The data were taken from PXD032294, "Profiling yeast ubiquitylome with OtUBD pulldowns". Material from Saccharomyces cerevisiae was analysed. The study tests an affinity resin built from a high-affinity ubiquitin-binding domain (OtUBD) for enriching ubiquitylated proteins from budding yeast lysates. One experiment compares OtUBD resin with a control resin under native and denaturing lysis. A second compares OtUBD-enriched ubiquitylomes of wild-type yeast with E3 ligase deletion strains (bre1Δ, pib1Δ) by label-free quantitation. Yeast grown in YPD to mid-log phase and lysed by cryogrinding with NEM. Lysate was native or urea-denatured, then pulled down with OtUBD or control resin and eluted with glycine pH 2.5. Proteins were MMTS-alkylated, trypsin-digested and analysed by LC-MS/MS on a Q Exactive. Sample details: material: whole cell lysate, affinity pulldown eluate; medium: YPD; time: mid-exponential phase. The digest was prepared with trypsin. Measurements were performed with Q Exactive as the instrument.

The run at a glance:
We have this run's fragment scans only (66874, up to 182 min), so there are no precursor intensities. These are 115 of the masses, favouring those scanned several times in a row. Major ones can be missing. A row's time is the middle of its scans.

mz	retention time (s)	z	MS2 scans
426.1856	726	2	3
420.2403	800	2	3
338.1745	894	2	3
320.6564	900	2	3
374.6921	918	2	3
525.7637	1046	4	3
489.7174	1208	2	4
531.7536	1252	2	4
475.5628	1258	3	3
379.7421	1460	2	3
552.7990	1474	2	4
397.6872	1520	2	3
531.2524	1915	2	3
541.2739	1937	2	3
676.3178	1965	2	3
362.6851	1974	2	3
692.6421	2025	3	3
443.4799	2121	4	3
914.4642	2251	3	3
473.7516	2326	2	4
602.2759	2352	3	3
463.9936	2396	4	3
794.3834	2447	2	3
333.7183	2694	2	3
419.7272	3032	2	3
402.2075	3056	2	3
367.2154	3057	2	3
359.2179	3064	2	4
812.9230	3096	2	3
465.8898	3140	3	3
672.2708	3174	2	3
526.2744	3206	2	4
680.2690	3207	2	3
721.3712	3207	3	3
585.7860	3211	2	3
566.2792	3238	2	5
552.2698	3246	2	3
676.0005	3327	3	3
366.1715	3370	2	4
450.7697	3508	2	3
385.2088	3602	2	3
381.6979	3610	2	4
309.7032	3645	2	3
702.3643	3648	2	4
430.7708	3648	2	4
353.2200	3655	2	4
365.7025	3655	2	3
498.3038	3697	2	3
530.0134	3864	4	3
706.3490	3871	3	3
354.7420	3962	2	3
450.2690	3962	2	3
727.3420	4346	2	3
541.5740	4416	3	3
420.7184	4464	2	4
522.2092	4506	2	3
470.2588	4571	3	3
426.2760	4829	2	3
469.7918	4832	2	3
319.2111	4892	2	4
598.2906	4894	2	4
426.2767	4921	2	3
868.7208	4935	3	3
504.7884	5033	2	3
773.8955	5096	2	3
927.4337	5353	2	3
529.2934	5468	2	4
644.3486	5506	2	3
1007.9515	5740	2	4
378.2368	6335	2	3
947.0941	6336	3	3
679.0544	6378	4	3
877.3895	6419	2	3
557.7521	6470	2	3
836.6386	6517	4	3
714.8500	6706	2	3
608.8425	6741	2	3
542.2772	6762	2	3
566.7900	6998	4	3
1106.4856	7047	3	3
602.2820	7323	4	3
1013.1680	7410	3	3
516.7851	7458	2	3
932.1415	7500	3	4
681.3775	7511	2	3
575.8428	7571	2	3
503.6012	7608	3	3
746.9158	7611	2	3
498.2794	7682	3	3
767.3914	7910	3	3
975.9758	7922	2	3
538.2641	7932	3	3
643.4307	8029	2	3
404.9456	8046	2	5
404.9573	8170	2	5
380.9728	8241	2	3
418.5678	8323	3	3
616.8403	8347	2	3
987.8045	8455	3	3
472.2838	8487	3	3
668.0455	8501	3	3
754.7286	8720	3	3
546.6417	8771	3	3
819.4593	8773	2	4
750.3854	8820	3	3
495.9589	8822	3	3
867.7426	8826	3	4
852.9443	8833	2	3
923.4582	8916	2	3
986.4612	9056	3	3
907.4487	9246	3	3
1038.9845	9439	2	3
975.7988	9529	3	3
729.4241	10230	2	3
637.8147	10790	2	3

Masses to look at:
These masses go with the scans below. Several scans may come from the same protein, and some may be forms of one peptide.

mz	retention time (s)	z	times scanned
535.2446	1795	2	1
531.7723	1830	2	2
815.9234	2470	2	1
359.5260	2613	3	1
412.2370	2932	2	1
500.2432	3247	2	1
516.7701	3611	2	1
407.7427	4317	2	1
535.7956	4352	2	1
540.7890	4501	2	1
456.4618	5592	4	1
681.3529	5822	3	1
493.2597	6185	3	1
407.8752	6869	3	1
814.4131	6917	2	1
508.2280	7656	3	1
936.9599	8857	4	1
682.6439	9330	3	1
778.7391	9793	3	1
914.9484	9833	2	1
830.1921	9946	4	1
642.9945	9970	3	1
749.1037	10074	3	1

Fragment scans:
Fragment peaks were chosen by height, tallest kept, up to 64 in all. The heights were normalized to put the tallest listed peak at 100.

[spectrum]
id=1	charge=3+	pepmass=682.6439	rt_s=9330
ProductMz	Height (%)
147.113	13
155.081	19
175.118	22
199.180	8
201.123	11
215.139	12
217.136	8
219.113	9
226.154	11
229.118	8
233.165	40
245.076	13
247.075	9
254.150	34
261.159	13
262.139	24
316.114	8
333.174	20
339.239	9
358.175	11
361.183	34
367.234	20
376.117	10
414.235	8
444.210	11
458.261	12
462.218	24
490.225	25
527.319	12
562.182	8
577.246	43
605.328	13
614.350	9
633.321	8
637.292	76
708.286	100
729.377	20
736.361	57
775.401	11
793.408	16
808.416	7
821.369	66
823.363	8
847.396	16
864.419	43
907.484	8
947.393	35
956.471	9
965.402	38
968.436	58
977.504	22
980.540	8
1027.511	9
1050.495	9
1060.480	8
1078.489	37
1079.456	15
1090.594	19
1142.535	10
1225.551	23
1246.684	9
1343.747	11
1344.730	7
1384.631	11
Assignment: KVADLSDC(+45.99)SLFIMDEADK (99%)
Annotation:
y1	147.11
internal LS	201.12
internal DL	229.12
internal LF-28	233.17
internal DE	245.08
internal MD	247.08
internal LF	261.16
y2	262.14
internal DEA	316.11
y3	333.17
internal MDE	376.12
b4	414.24
y4-18	444.21
y4	462.22
b5	527.32
y5	577.25
b6	614.35
y6	708.29
b7	729.38
y7	821.37
b9-18	947.39
b9	965.40
y8	968.44
a10	1050.50
b10-18	1060.48
b10	1078.49
b11	1225.55

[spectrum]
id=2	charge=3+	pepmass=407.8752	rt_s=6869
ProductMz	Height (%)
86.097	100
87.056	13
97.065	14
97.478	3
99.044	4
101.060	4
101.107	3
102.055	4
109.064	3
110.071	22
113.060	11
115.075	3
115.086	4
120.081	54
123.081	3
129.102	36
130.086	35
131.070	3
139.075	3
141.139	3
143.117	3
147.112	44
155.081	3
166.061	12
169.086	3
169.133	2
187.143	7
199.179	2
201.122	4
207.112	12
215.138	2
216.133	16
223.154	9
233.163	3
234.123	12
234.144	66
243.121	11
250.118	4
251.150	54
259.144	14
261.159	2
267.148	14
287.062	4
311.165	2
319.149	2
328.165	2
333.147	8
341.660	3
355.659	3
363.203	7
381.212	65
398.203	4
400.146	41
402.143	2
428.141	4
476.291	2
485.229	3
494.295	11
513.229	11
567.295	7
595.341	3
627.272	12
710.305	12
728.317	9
Assignment: LHC(+45.99)LNTLFSK (99%)
Annotation:
immonium L/I	86.10
immonium N	87.06
immonium K	101.11
y2-17^2	109.06
immonium H	110.07
immonium F	120.08
y1-18	129.10
y1-17	130.09
y1	147.11
internal TL-28	187.14
internal TL	215.14
y2-18	216.13
a2	223.15
internal LF-28	233.16
y2	234.14
b2	251.15
internal LF	261.16
internal HC(+45.99)	287.06
b6-18^2	355.66
y3-18	363.20
y3	381.21
b3	400.15
y4	494.30
b4	513.23
y5	595.34
b5	627.27
b6-18	710.31
b6	728.32

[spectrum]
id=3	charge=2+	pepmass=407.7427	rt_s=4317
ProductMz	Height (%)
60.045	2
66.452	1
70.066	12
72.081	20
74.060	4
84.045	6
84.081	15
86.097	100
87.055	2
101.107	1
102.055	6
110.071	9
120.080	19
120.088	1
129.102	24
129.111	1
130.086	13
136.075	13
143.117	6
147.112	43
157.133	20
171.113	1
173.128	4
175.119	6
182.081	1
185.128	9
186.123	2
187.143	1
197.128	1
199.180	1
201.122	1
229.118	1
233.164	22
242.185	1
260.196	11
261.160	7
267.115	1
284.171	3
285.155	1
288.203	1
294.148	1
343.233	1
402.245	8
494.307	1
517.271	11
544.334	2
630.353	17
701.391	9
Assignment: LAIDNLR (99%)
Annotation:
immonium L/I	86.10
immonium N	87.06
a2	157.13
y1	175.12
b2	185.13
internal ID-28	201.12
internal ID	229.12
y2	288.20
y3	402.25
y4	517.27
y5	630.35
y6	701.39

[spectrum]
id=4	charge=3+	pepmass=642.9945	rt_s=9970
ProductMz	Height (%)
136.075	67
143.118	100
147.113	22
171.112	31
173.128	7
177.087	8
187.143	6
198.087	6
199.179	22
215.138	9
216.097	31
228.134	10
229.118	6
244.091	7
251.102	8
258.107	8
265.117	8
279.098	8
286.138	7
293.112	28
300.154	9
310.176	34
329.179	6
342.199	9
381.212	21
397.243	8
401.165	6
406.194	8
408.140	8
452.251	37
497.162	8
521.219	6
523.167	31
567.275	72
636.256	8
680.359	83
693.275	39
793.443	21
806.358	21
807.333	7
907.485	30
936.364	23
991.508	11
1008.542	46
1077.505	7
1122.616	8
Assignment: GLDDYELITNLIDAAYK (99%)
Annotation:
immonium Y	136.08
a2	143.12
y1	147.11
b2	171.11
internal IT-28	187.14
internal TN-18	198.09
internal IT	215.14
internal TN	216.10
internal NL	228.13
internal LD	229.12
internal DY-28	251.10
internal DAA	258.11
internal YE-28	265.12
internal DY	279.10
b3	286.14
internal YE	293.11
internal IDA	300.15
y2	310.18
internal ITN	329.18
internal LID	342.20
y3	381.21
b4	401.17
internal YEL	406.19
internal DYE	408.14
y4	452.25
internal DYEL	521.22
internal DDYE	523.17
y5	567.28
y6	680.36
b6	693.28
y7	793.44
b7	806.36
y8	907.49
y9-17	991.51
y9	1008.54

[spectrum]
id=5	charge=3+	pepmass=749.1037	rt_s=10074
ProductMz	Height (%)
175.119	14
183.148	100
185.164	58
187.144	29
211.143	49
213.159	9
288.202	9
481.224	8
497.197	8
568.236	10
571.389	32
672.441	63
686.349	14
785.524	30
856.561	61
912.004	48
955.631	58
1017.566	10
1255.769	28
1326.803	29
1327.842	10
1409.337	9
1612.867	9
Assignment: LVPLPIC(+45.99)HANSVVALTGLLIR (99%)
Annotation:
y1	175.12
internal PL-28	183.15
a2	185.16
internal PL	211.14
b2	213.16
y2	288.20
internal PIC(+45.99)H	497.20
internal PIC(+45.99)HA	568.24
y5	571.39
y6	672.44
y7	785.52
y8	856.56
y17^2	912.00
y9	955.63
y12	1255.77
y13	1326.80
y15	1612.87

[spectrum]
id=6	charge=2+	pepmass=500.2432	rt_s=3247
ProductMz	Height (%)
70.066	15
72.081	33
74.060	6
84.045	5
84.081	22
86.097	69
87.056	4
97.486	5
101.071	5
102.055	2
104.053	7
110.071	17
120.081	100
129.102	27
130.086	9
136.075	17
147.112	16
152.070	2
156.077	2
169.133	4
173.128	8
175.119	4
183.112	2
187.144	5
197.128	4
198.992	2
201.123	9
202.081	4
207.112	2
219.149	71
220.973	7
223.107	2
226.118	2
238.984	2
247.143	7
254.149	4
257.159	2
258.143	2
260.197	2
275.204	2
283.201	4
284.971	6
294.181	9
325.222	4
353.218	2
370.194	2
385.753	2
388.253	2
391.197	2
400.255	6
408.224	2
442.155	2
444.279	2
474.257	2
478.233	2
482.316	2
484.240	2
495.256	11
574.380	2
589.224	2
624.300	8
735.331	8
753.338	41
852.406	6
Assignment: FVEESNFK (99%)
Annotation:
immonium V	72.08
immonium E-18	84.05
immonium K-17	84.08
immonium N	87.06
immonium E	102.06
immonium F	120.08
y1-18	129.10
y1-17	130.09
y1	147.11
internal SN	202.08
a2	219.15
b2	247.14
y2	294.18
y3-17	391.20
y3	408.22
y4-17	478.23
y4	495.26
y5	624.30
y6-18	735.33
y6	753.34
y7	852.41

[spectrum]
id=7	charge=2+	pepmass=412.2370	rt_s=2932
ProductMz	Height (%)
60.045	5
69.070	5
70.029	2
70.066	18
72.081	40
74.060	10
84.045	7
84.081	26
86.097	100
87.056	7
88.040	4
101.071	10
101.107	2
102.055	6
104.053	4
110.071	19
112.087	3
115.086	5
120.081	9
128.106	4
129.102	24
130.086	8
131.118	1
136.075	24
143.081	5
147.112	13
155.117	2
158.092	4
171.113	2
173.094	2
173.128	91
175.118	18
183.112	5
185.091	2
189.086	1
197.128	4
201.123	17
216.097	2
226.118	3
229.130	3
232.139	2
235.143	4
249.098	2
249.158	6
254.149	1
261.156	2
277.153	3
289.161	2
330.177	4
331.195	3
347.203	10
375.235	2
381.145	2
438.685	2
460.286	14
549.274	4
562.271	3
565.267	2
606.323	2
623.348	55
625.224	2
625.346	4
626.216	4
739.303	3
Assignment: TVYLTAR (99%)
Annotation:
immonium V	72.08
a1	74.06
immonium L/I	86.10
immonium R-17	112.09
immonium Y	136.08
y1-17	158.09
a2	173.13
y1	175.12
b2-18	183.11
b2	201.12
y2-17	229.13
internal YL-28	249.16
internal YL	277.15
y3-17	330.18
y3	347.20
y4	460.29
y5-17	606.32
y5	623.35

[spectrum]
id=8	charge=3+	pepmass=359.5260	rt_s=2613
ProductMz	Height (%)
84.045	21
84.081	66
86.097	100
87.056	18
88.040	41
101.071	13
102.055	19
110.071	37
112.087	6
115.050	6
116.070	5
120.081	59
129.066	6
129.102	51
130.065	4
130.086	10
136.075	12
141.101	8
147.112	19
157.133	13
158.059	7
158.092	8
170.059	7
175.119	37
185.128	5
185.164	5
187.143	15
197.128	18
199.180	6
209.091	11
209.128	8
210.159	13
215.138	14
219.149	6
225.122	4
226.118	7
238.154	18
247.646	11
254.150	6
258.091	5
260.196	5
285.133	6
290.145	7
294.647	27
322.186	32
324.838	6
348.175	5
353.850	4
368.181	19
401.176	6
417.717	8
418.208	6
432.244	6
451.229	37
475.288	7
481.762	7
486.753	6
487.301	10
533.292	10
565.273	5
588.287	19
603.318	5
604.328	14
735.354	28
Assignment: NKVFHEFR (99%)
Annotation:
immonium E-18	84.05
immonium K-17	84.08
a1	87.06
immonium E	102.06
immonium H	110.07
immonium R-17	112.09
immonium F	120.08
y1-17	158.09
y1	175.12
y3^2	226.12
y4^2	294.65
y2	322.19
parent-17^3	353.85
y5^2	368.18
y6^2	417.72
y3	451.23
y7^2	481.76
y4	588.29
y5	735.35

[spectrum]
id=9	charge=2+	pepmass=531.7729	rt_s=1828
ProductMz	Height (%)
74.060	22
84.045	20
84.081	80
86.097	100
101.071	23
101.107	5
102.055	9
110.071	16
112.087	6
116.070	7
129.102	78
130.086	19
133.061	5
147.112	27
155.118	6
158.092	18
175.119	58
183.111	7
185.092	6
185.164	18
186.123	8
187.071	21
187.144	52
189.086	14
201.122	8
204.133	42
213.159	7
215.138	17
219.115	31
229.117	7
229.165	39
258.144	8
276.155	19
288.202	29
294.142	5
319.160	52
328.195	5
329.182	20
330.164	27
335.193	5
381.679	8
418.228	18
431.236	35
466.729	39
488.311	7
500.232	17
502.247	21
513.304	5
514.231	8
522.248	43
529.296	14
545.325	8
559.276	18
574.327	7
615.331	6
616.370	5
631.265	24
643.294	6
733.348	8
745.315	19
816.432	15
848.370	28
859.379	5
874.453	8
Assignment: none found

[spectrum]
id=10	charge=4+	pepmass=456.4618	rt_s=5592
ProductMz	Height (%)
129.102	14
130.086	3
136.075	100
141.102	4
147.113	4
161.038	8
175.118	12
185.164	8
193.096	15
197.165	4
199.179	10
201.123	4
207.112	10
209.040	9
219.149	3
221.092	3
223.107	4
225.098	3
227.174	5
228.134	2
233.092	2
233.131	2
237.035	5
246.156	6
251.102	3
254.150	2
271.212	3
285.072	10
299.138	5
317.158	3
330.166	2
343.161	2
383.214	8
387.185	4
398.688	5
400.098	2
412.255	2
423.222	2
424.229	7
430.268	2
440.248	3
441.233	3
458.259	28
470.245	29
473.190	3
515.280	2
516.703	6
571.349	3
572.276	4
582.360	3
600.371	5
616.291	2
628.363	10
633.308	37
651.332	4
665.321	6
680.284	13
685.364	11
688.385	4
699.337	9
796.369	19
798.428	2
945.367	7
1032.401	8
Assignment: KITDLGYSC(+45.99)YYSHAR (99%)
Annotation:
immonium Y	136.08
y1	175.12
internal GY-28	193.10
internal SC(+45.99)-28	209.04
internal GY	221.09
internal YS-28	223.11
internal SH	225.10
internal YS-18	233.09
internal SC(+45.99)	237.04
y2	246.16
internal YS	251.10
y5^2	317.16
internal ITD	330.17
y3	383.21
internal TDLG	387.19
y6^2	398.69
internal YSC(+45.99)	400.10
b4-18	440.25
b4-17	441.23
b4	458.26
y4	470.25
y7^2	473.19
y8^2	516.70
b5	571.35
a6	600.37
b6	628.36
y5	633.31
y6	796.37
y7	945.37
y8	1032.40

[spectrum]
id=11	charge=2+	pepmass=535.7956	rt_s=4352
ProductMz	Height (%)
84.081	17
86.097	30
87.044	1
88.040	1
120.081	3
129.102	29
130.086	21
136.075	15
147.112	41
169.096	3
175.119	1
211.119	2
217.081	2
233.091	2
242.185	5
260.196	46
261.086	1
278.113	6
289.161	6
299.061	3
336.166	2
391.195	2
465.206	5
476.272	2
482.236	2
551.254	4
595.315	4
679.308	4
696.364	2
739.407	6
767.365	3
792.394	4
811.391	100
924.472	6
Assignment: no confident match

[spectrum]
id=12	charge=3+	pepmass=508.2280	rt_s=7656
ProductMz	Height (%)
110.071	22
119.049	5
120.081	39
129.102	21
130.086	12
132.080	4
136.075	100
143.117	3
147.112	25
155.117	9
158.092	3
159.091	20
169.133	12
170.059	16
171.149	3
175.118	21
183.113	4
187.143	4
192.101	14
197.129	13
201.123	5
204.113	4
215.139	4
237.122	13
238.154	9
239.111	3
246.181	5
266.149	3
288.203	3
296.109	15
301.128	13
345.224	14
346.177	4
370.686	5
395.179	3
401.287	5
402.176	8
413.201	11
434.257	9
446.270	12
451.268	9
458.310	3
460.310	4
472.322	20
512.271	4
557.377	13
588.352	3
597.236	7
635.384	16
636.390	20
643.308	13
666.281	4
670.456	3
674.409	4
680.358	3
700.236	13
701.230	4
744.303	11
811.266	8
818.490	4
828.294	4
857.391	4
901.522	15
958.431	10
Assignment: YTYHTIFSDVC(+45.99)K (99%)
Annotation:
immonium H	110.07
immonium F	120.08
y1-18	129.10
y1-17	130.09
immonium Y	136.08
y1	147.11
a2	237.12
y2	296.11
y3	395.18
internal TYH	402.18
y5	597.24
b5	666.28
y6	744.30
y7	857.39
y8	958.43

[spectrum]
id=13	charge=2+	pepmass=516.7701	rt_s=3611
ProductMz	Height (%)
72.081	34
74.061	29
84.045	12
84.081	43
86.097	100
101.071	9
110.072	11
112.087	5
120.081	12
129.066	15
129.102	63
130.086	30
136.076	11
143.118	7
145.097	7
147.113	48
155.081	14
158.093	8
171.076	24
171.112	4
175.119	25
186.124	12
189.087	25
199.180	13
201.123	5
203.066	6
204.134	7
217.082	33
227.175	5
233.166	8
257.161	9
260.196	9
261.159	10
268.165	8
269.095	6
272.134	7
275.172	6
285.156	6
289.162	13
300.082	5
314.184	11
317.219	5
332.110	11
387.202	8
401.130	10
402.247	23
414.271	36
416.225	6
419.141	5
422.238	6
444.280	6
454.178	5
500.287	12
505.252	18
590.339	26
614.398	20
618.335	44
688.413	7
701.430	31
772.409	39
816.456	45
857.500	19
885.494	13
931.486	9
Assignment: TDDSVLLNR (99%)
Annotation:
immonium V	72.08
a1	74.06
immonium L/I	86.10
immonium R-17	112.09
y1-17	158.09
y1	175.12
a2	189.09
b2	217.08
y2-17	272.13
y2	289.16
b3	332.11
b4-18	401.13
y3	402.25
b4	419.14
y5	614.40
y6	701.43
y7	816.46
y8	931.49
Likely also present: RGQYIPGLK, 2+, precursor 516.30. Ions: y1 147.11, y2 260.20, y3 317.22, y4 414.27, b4 505.25, b5 618.34, b7 772.41, b8 885.49

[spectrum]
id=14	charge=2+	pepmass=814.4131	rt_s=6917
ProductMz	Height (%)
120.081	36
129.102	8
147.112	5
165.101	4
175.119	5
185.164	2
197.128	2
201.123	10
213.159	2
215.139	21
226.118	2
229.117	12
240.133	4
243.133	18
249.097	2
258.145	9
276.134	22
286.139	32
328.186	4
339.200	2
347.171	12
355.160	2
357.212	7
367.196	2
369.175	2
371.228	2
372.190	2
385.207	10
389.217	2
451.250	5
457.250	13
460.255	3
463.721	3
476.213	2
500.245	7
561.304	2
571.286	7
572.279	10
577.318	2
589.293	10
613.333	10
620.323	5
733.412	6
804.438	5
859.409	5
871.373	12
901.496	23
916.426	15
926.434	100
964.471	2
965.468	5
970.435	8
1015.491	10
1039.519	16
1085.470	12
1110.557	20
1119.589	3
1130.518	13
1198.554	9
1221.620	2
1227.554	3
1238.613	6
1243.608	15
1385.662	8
Assignment: EIFQAIPQEYYAR (99%)
Annotation:
immonium F	120.08
y1	175.12
a2	215.14
internal PQ	226.12
b2	243.13
internal FQ	276.13
internal IPQ	339.20
internal FQA	347.17
internal PQE	355.16
b3-18	372.19
internal IFQ	389.22
internal IFQA	460.26
y7^2	463.72
b4-18	500.25
a5	561.30
b5-18	571.29
y4	572.28
b5	589.29
y7	926.43
y8	1039.52
y9	1110.56
y10	1238.61

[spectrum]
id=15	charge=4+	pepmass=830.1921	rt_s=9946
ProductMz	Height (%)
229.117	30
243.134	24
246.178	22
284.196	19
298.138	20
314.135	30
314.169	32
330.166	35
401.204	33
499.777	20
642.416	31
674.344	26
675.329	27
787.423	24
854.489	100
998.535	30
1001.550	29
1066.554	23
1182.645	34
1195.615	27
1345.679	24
Assignment: TVEALVESVSAVIAHNEYFQKFPDSPLVVK at M+1 (55%); or another sequence or form (45%)
Annotation:
internal VE	229.12
y2	246.18
internal ALV	284.20
internal EAL	314.17
b3	330.17
b4	401.20
y6	642.42
y8	854.49
y9	1001.55
y18^2	1066.55

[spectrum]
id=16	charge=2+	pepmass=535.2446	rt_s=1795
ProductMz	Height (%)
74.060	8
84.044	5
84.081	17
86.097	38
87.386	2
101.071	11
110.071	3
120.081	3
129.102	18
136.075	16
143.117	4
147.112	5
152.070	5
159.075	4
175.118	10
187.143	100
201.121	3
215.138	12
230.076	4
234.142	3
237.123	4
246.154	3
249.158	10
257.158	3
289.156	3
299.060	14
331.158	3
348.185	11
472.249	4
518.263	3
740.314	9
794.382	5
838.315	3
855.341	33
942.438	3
Assignment: TIDNYDNSK (99%)
Annotation:
a1	74.06
immonium K-17	84.08
immonium L/I	86.10
y1-18	129.10
immonium Y	136.08
y1	147.11
a2	187.14
b2	215.14
internal DN	230.08
y2	234.14
y3-17	331.16
y3	348.19
y6	740.31
y7-17	838.32
y7	855.34

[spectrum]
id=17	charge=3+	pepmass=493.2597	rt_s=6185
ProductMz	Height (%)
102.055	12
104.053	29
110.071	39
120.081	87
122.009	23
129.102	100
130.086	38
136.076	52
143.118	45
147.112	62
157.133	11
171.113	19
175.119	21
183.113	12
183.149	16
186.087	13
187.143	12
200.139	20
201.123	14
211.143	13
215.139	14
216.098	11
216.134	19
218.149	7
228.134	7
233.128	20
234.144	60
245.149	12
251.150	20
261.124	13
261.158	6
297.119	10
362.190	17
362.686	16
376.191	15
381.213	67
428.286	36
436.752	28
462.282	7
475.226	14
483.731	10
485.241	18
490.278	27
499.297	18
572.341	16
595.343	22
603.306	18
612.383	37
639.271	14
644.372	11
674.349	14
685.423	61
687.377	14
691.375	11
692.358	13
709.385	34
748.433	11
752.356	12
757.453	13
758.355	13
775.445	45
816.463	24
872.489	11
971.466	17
Compared with scan 2, this peptide measures about 256.15 Da heavier. The peaks in common include that scan's y1, y2, y3 and y5.
Assignment: QKLHC(+45.99)LNTLFSK (99%)
Annotation:
immonium H	110.07
b2-18^2	120.08
y1-18	129.10
y1-17	130.09
y1	147.11
y2-18	216.13
y2	234.14
b4-18^2	245.15
b6-18^2	376.19
y3	381.21
b8-18^2	483.73
b4-17	490.28
y5	595.34
b5-17	639.27
y6-18	691.38
y6-17	692.36
y6	709.39
b6-17	752.36
y8	971.47

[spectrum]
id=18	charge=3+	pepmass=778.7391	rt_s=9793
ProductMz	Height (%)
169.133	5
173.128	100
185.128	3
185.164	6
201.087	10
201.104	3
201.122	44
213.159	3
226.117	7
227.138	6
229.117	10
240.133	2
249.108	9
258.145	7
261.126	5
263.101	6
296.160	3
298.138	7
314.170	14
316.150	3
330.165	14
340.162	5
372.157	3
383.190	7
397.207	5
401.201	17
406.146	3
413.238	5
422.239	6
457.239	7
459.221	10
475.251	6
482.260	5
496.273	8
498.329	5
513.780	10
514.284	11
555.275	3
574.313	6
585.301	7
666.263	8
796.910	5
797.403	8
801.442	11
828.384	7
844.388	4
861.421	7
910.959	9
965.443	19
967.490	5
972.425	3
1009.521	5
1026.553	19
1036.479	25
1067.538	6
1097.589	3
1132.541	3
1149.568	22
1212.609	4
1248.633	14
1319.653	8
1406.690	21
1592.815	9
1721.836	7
Assignment: TVEALVESVSAVIAHNEYFQK (99%)
Annotation:
a2	173.13
internal AL	185.13
internal LV-28	185.16
internal EA	201.09
b2	201.12
internal LV	213.16
internal VE	229.12
y2-17	258.15
internal EAL-18	296.16
internal VES-18	298.14
internal EAL	314.17
internal VES	316.15
b3	330.17
b4-18	383.19
b4	401.20
internal VEAL	413.24
y3	422.24
b5-18	496.27
b5	514.28
y4	585.30
y14^2	796.91
y6	828.38
y15^2	861.42
y16^2	910.96
y7	965.44
y17^2	967.49
y8	1036.48
y19^2	1067.54
y9-17	1132.54
y9	1149.57
y10	1248.63
y12	1406.69
y14	1592.82
y15	1721.84

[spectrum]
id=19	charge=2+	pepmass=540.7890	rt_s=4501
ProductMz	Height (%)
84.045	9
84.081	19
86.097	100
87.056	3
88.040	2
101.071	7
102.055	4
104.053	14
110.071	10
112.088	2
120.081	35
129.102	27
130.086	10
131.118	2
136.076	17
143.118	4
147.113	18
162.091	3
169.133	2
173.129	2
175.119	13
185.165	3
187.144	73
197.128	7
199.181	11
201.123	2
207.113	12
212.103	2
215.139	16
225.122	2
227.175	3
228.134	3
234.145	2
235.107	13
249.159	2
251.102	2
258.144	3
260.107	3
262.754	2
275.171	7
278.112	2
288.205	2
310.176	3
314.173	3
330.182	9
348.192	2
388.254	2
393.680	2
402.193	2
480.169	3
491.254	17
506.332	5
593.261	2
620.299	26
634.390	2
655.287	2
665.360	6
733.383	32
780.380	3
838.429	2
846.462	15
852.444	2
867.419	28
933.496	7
Assignment: FSIIESQTR (99%)
Annotation:
immonium E-18	84.05
immonium L/I	86.10
immonium Q	101.07
immonium E	102.06
immonium R-17	112.09
immonium F	120.08
internal SI-28	173.13
y1	175.12
internal II-28	199.18
internal SI	201.12
a2	207.11
internal II	227.18
b2	235.11
b3-18	330.18
b3	348.19
y4	491.25
y5	620.30
y6	733.38
y7	846.46
y8	933.50

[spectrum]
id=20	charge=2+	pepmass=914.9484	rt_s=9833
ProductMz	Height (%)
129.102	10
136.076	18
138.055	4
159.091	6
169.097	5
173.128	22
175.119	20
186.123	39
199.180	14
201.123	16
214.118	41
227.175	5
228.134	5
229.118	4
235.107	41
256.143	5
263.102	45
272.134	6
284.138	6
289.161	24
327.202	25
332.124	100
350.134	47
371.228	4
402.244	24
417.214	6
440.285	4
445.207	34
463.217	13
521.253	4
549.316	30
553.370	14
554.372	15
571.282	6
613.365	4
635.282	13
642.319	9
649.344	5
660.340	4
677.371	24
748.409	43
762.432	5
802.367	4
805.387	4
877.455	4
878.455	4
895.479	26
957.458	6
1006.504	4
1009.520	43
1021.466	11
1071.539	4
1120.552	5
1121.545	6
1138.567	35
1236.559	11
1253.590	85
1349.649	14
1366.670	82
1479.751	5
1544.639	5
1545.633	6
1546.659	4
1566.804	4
Assignment: DFSILDENFAQFLNR (99%)
Annotation:
internal SI-28	173.13
y1	175.12
internal IL-28	199.18
internal SI	201.12
internal IL	227.18
internal LN	228.13
internal LD	229.12
a2	235.11
b2	263.10
y2-17	272.13
y2	289.16
b3-18	332.12
b3	350.13
y3	402.24
b4-18	445.21
b4	463.22
y4	549.32
y5-17	660.34
y5	677.37
y6	748.41
b7-18	802.37
y7-17	878.46
y7	895.48
y8	1009.52
y9-18	1120.55
y9-17	1121.55
y9	1138.57
y10-17	1236.56
y10	1253.59
y11-17	1349.65
y11	1366.67
y12	1479.75
y13	1566.80

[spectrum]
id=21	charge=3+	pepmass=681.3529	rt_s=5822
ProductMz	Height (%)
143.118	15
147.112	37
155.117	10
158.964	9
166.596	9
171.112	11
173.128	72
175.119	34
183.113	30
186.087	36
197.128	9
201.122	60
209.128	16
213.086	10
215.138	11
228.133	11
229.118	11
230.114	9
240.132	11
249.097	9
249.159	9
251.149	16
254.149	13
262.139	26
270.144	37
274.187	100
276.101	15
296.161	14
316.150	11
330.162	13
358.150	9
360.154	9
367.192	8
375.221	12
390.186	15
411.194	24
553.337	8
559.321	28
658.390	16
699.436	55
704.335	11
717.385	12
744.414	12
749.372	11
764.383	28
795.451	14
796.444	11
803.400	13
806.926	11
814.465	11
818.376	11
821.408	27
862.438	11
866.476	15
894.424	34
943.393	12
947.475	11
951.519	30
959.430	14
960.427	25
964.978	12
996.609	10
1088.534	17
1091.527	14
Assignment: LSSLDSPDYLHDPVKIDK (99%)
Annotation:
y1	147.11
a2	173.13
b2-18	183.11
b2	201.12
y2	262.14
b3-18	270.14
internal SLD	316.15
y3	375.22
y6	699.44
y7-18	796.44
y7	814.47
y14^2	821.41
y8	951.52
b9-18	960.43
y17^2	964.98
b10	1091.53

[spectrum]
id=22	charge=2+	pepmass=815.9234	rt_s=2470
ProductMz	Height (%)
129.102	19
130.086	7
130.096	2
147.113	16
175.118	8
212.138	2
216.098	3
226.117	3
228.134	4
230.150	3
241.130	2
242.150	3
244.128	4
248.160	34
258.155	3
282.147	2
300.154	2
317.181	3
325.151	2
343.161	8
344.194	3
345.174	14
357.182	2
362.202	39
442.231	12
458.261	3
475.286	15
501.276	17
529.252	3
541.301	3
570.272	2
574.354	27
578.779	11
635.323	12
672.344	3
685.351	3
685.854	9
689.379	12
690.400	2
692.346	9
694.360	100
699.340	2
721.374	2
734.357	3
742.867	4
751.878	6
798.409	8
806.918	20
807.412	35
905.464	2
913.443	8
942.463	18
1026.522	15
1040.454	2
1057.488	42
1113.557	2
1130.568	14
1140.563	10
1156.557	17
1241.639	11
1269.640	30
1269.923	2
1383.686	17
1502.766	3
Assignment: KDTRPQTDDVLNTK (99%)
Annotation:
y1-18	129.10
y1-17	130.09
y1	147.11
internal NT	216.10
b2-18	226.12
internal LN	228.13
y2-18	230.15
b2	244.13
y2	248.16
internal TR	258.16
a3	317.18
y3-18	344.19
b3	345.17
y3	362.20
internal DVLN	442.23
y4-17	458.26
y4	475.29
b4	501.28
b9^2	529.25
b10-17^2	570.27
y5	574.35
b10^2	578.78
b11^2	635.32
y12-18^2	685.35
y12-17^2	685.85
y6	689.38
b12^2	692.35
y12^2	694.36
b13-17^2	734.36
b13^2	742.87
y13^2	751.88
parent-18^2	806.92
parent-17^2	807.41
y8	905.46
b8	942.46
b9-17	1040.45
b9	1057.49
y10	1130.57
b10	1156.56
a11	1241.64
b11	1269.64
b12	1383.69

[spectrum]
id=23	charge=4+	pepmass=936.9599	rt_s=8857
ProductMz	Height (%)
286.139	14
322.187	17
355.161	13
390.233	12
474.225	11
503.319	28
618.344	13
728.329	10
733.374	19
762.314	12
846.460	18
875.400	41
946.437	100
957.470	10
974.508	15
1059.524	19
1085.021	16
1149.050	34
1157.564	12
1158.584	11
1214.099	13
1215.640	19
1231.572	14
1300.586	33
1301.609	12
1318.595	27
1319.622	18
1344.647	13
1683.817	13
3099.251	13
Assignment: LAHYENFALGDSIQQEFVHNTDIQQLDDLKDK (90%)
Annotation:
internal LGD	286.14
b3	322.19
y3	390.23
y4	503.32
y5	618.34
b6	728.33
y6	733.37
y7	846.46
b7	875.40
b8	946.44
y25^3	957.47
y8	974.51
b9	1059.52
y18-17^2	1085.02
b20-17^2	1149.05
b20^2	1157.56
y20^2	1214.10
y10	1215.64
b11	1231.57
b12-18	1300.59
b12	1318.60

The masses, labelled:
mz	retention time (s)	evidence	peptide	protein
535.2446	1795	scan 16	TIDNYDNSK	RIB1
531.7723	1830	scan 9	unassigned	-
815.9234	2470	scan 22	KDTRPQTDDVLNTK	DHH1
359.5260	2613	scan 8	NKVFHEFR	DHH1
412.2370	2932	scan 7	TVYLTAR	ERG2
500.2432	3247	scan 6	FVEESNFK	FOL1
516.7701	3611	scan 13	TDDSVLLNR	NDC1
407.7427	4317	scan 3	LAIDNLR	PTP3
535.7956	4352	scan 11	unassigned	-
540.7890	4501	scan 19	FSIIESQTR	CET1
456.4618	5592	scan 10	KITDLGYSC(+45.99)YYSHAR	DHH1
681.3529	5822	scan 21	LSSLDSPDYLHDPVKIDK	DLD1
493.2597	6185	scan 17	QKLHC(+45.99)LNTLFSK	DHH1
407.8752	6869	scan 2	LHC(+45.99)LNTLFSK	DHH1
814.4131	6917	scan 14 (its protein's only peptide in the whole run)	EIFQAIPQEYYAR	YLR407W (rests on one peptide)
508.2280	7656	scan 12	YTYHTIFSDVC(+45.99)K	NDC1
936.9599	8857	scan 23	LAHYENFALGDSIQQEFVHNTDIQQLDDLKDK	FOL1
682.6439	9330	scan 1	KVADLSDC(+45.99)SLFIMDEADK	DHH1
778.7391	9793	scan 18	TVEALVESVSAVIAHNEYFQK	FOL1
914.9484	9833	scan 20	DFSILDENFAQFLNR	MDM20
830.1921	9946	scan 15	TVEALVESVSAVIAHNEYFQKFPDSPLVVK at M+1 (uncertain)	FOL1, if the peptide is right
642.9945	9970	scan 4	GLDDYELITNLIDAAYK	MDM20
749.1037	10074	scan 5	LVPLPIC(+45.99)HANSVVALTGLLIR	NDC1

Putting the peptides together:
- Scans 1, 2, 8, 10, 17 and 22: 6 peptides of ATP-dependent RNA helicase DHH1 (DHH1, P39517). These scans cover residues 31-44, 182-199, 269-280, 302-316 and 323-330 of its 506 residues.
- Scans 4 and 20: 2 peptides of N-terminal acetyltransferase B complex subunit MDM20 (MDM20, Q12387). These scans cover residues 260-276 and 590-604 of its 796 residues.
- Scans 5, 12 and 13: 3 peptides of Nucleoporin NDC1 (NDC1, P32500). These scans cover residues 13-24, 409-417 and 514-534 of its 655 residues.
- Scans 6, 18 and 23: 3 peptides of Folic acid synthesis protein FOL1 (FOL1, P53848). These scans cover residues 201-229 and 653-684 of its 824 residues. Scan 15 may belong here too.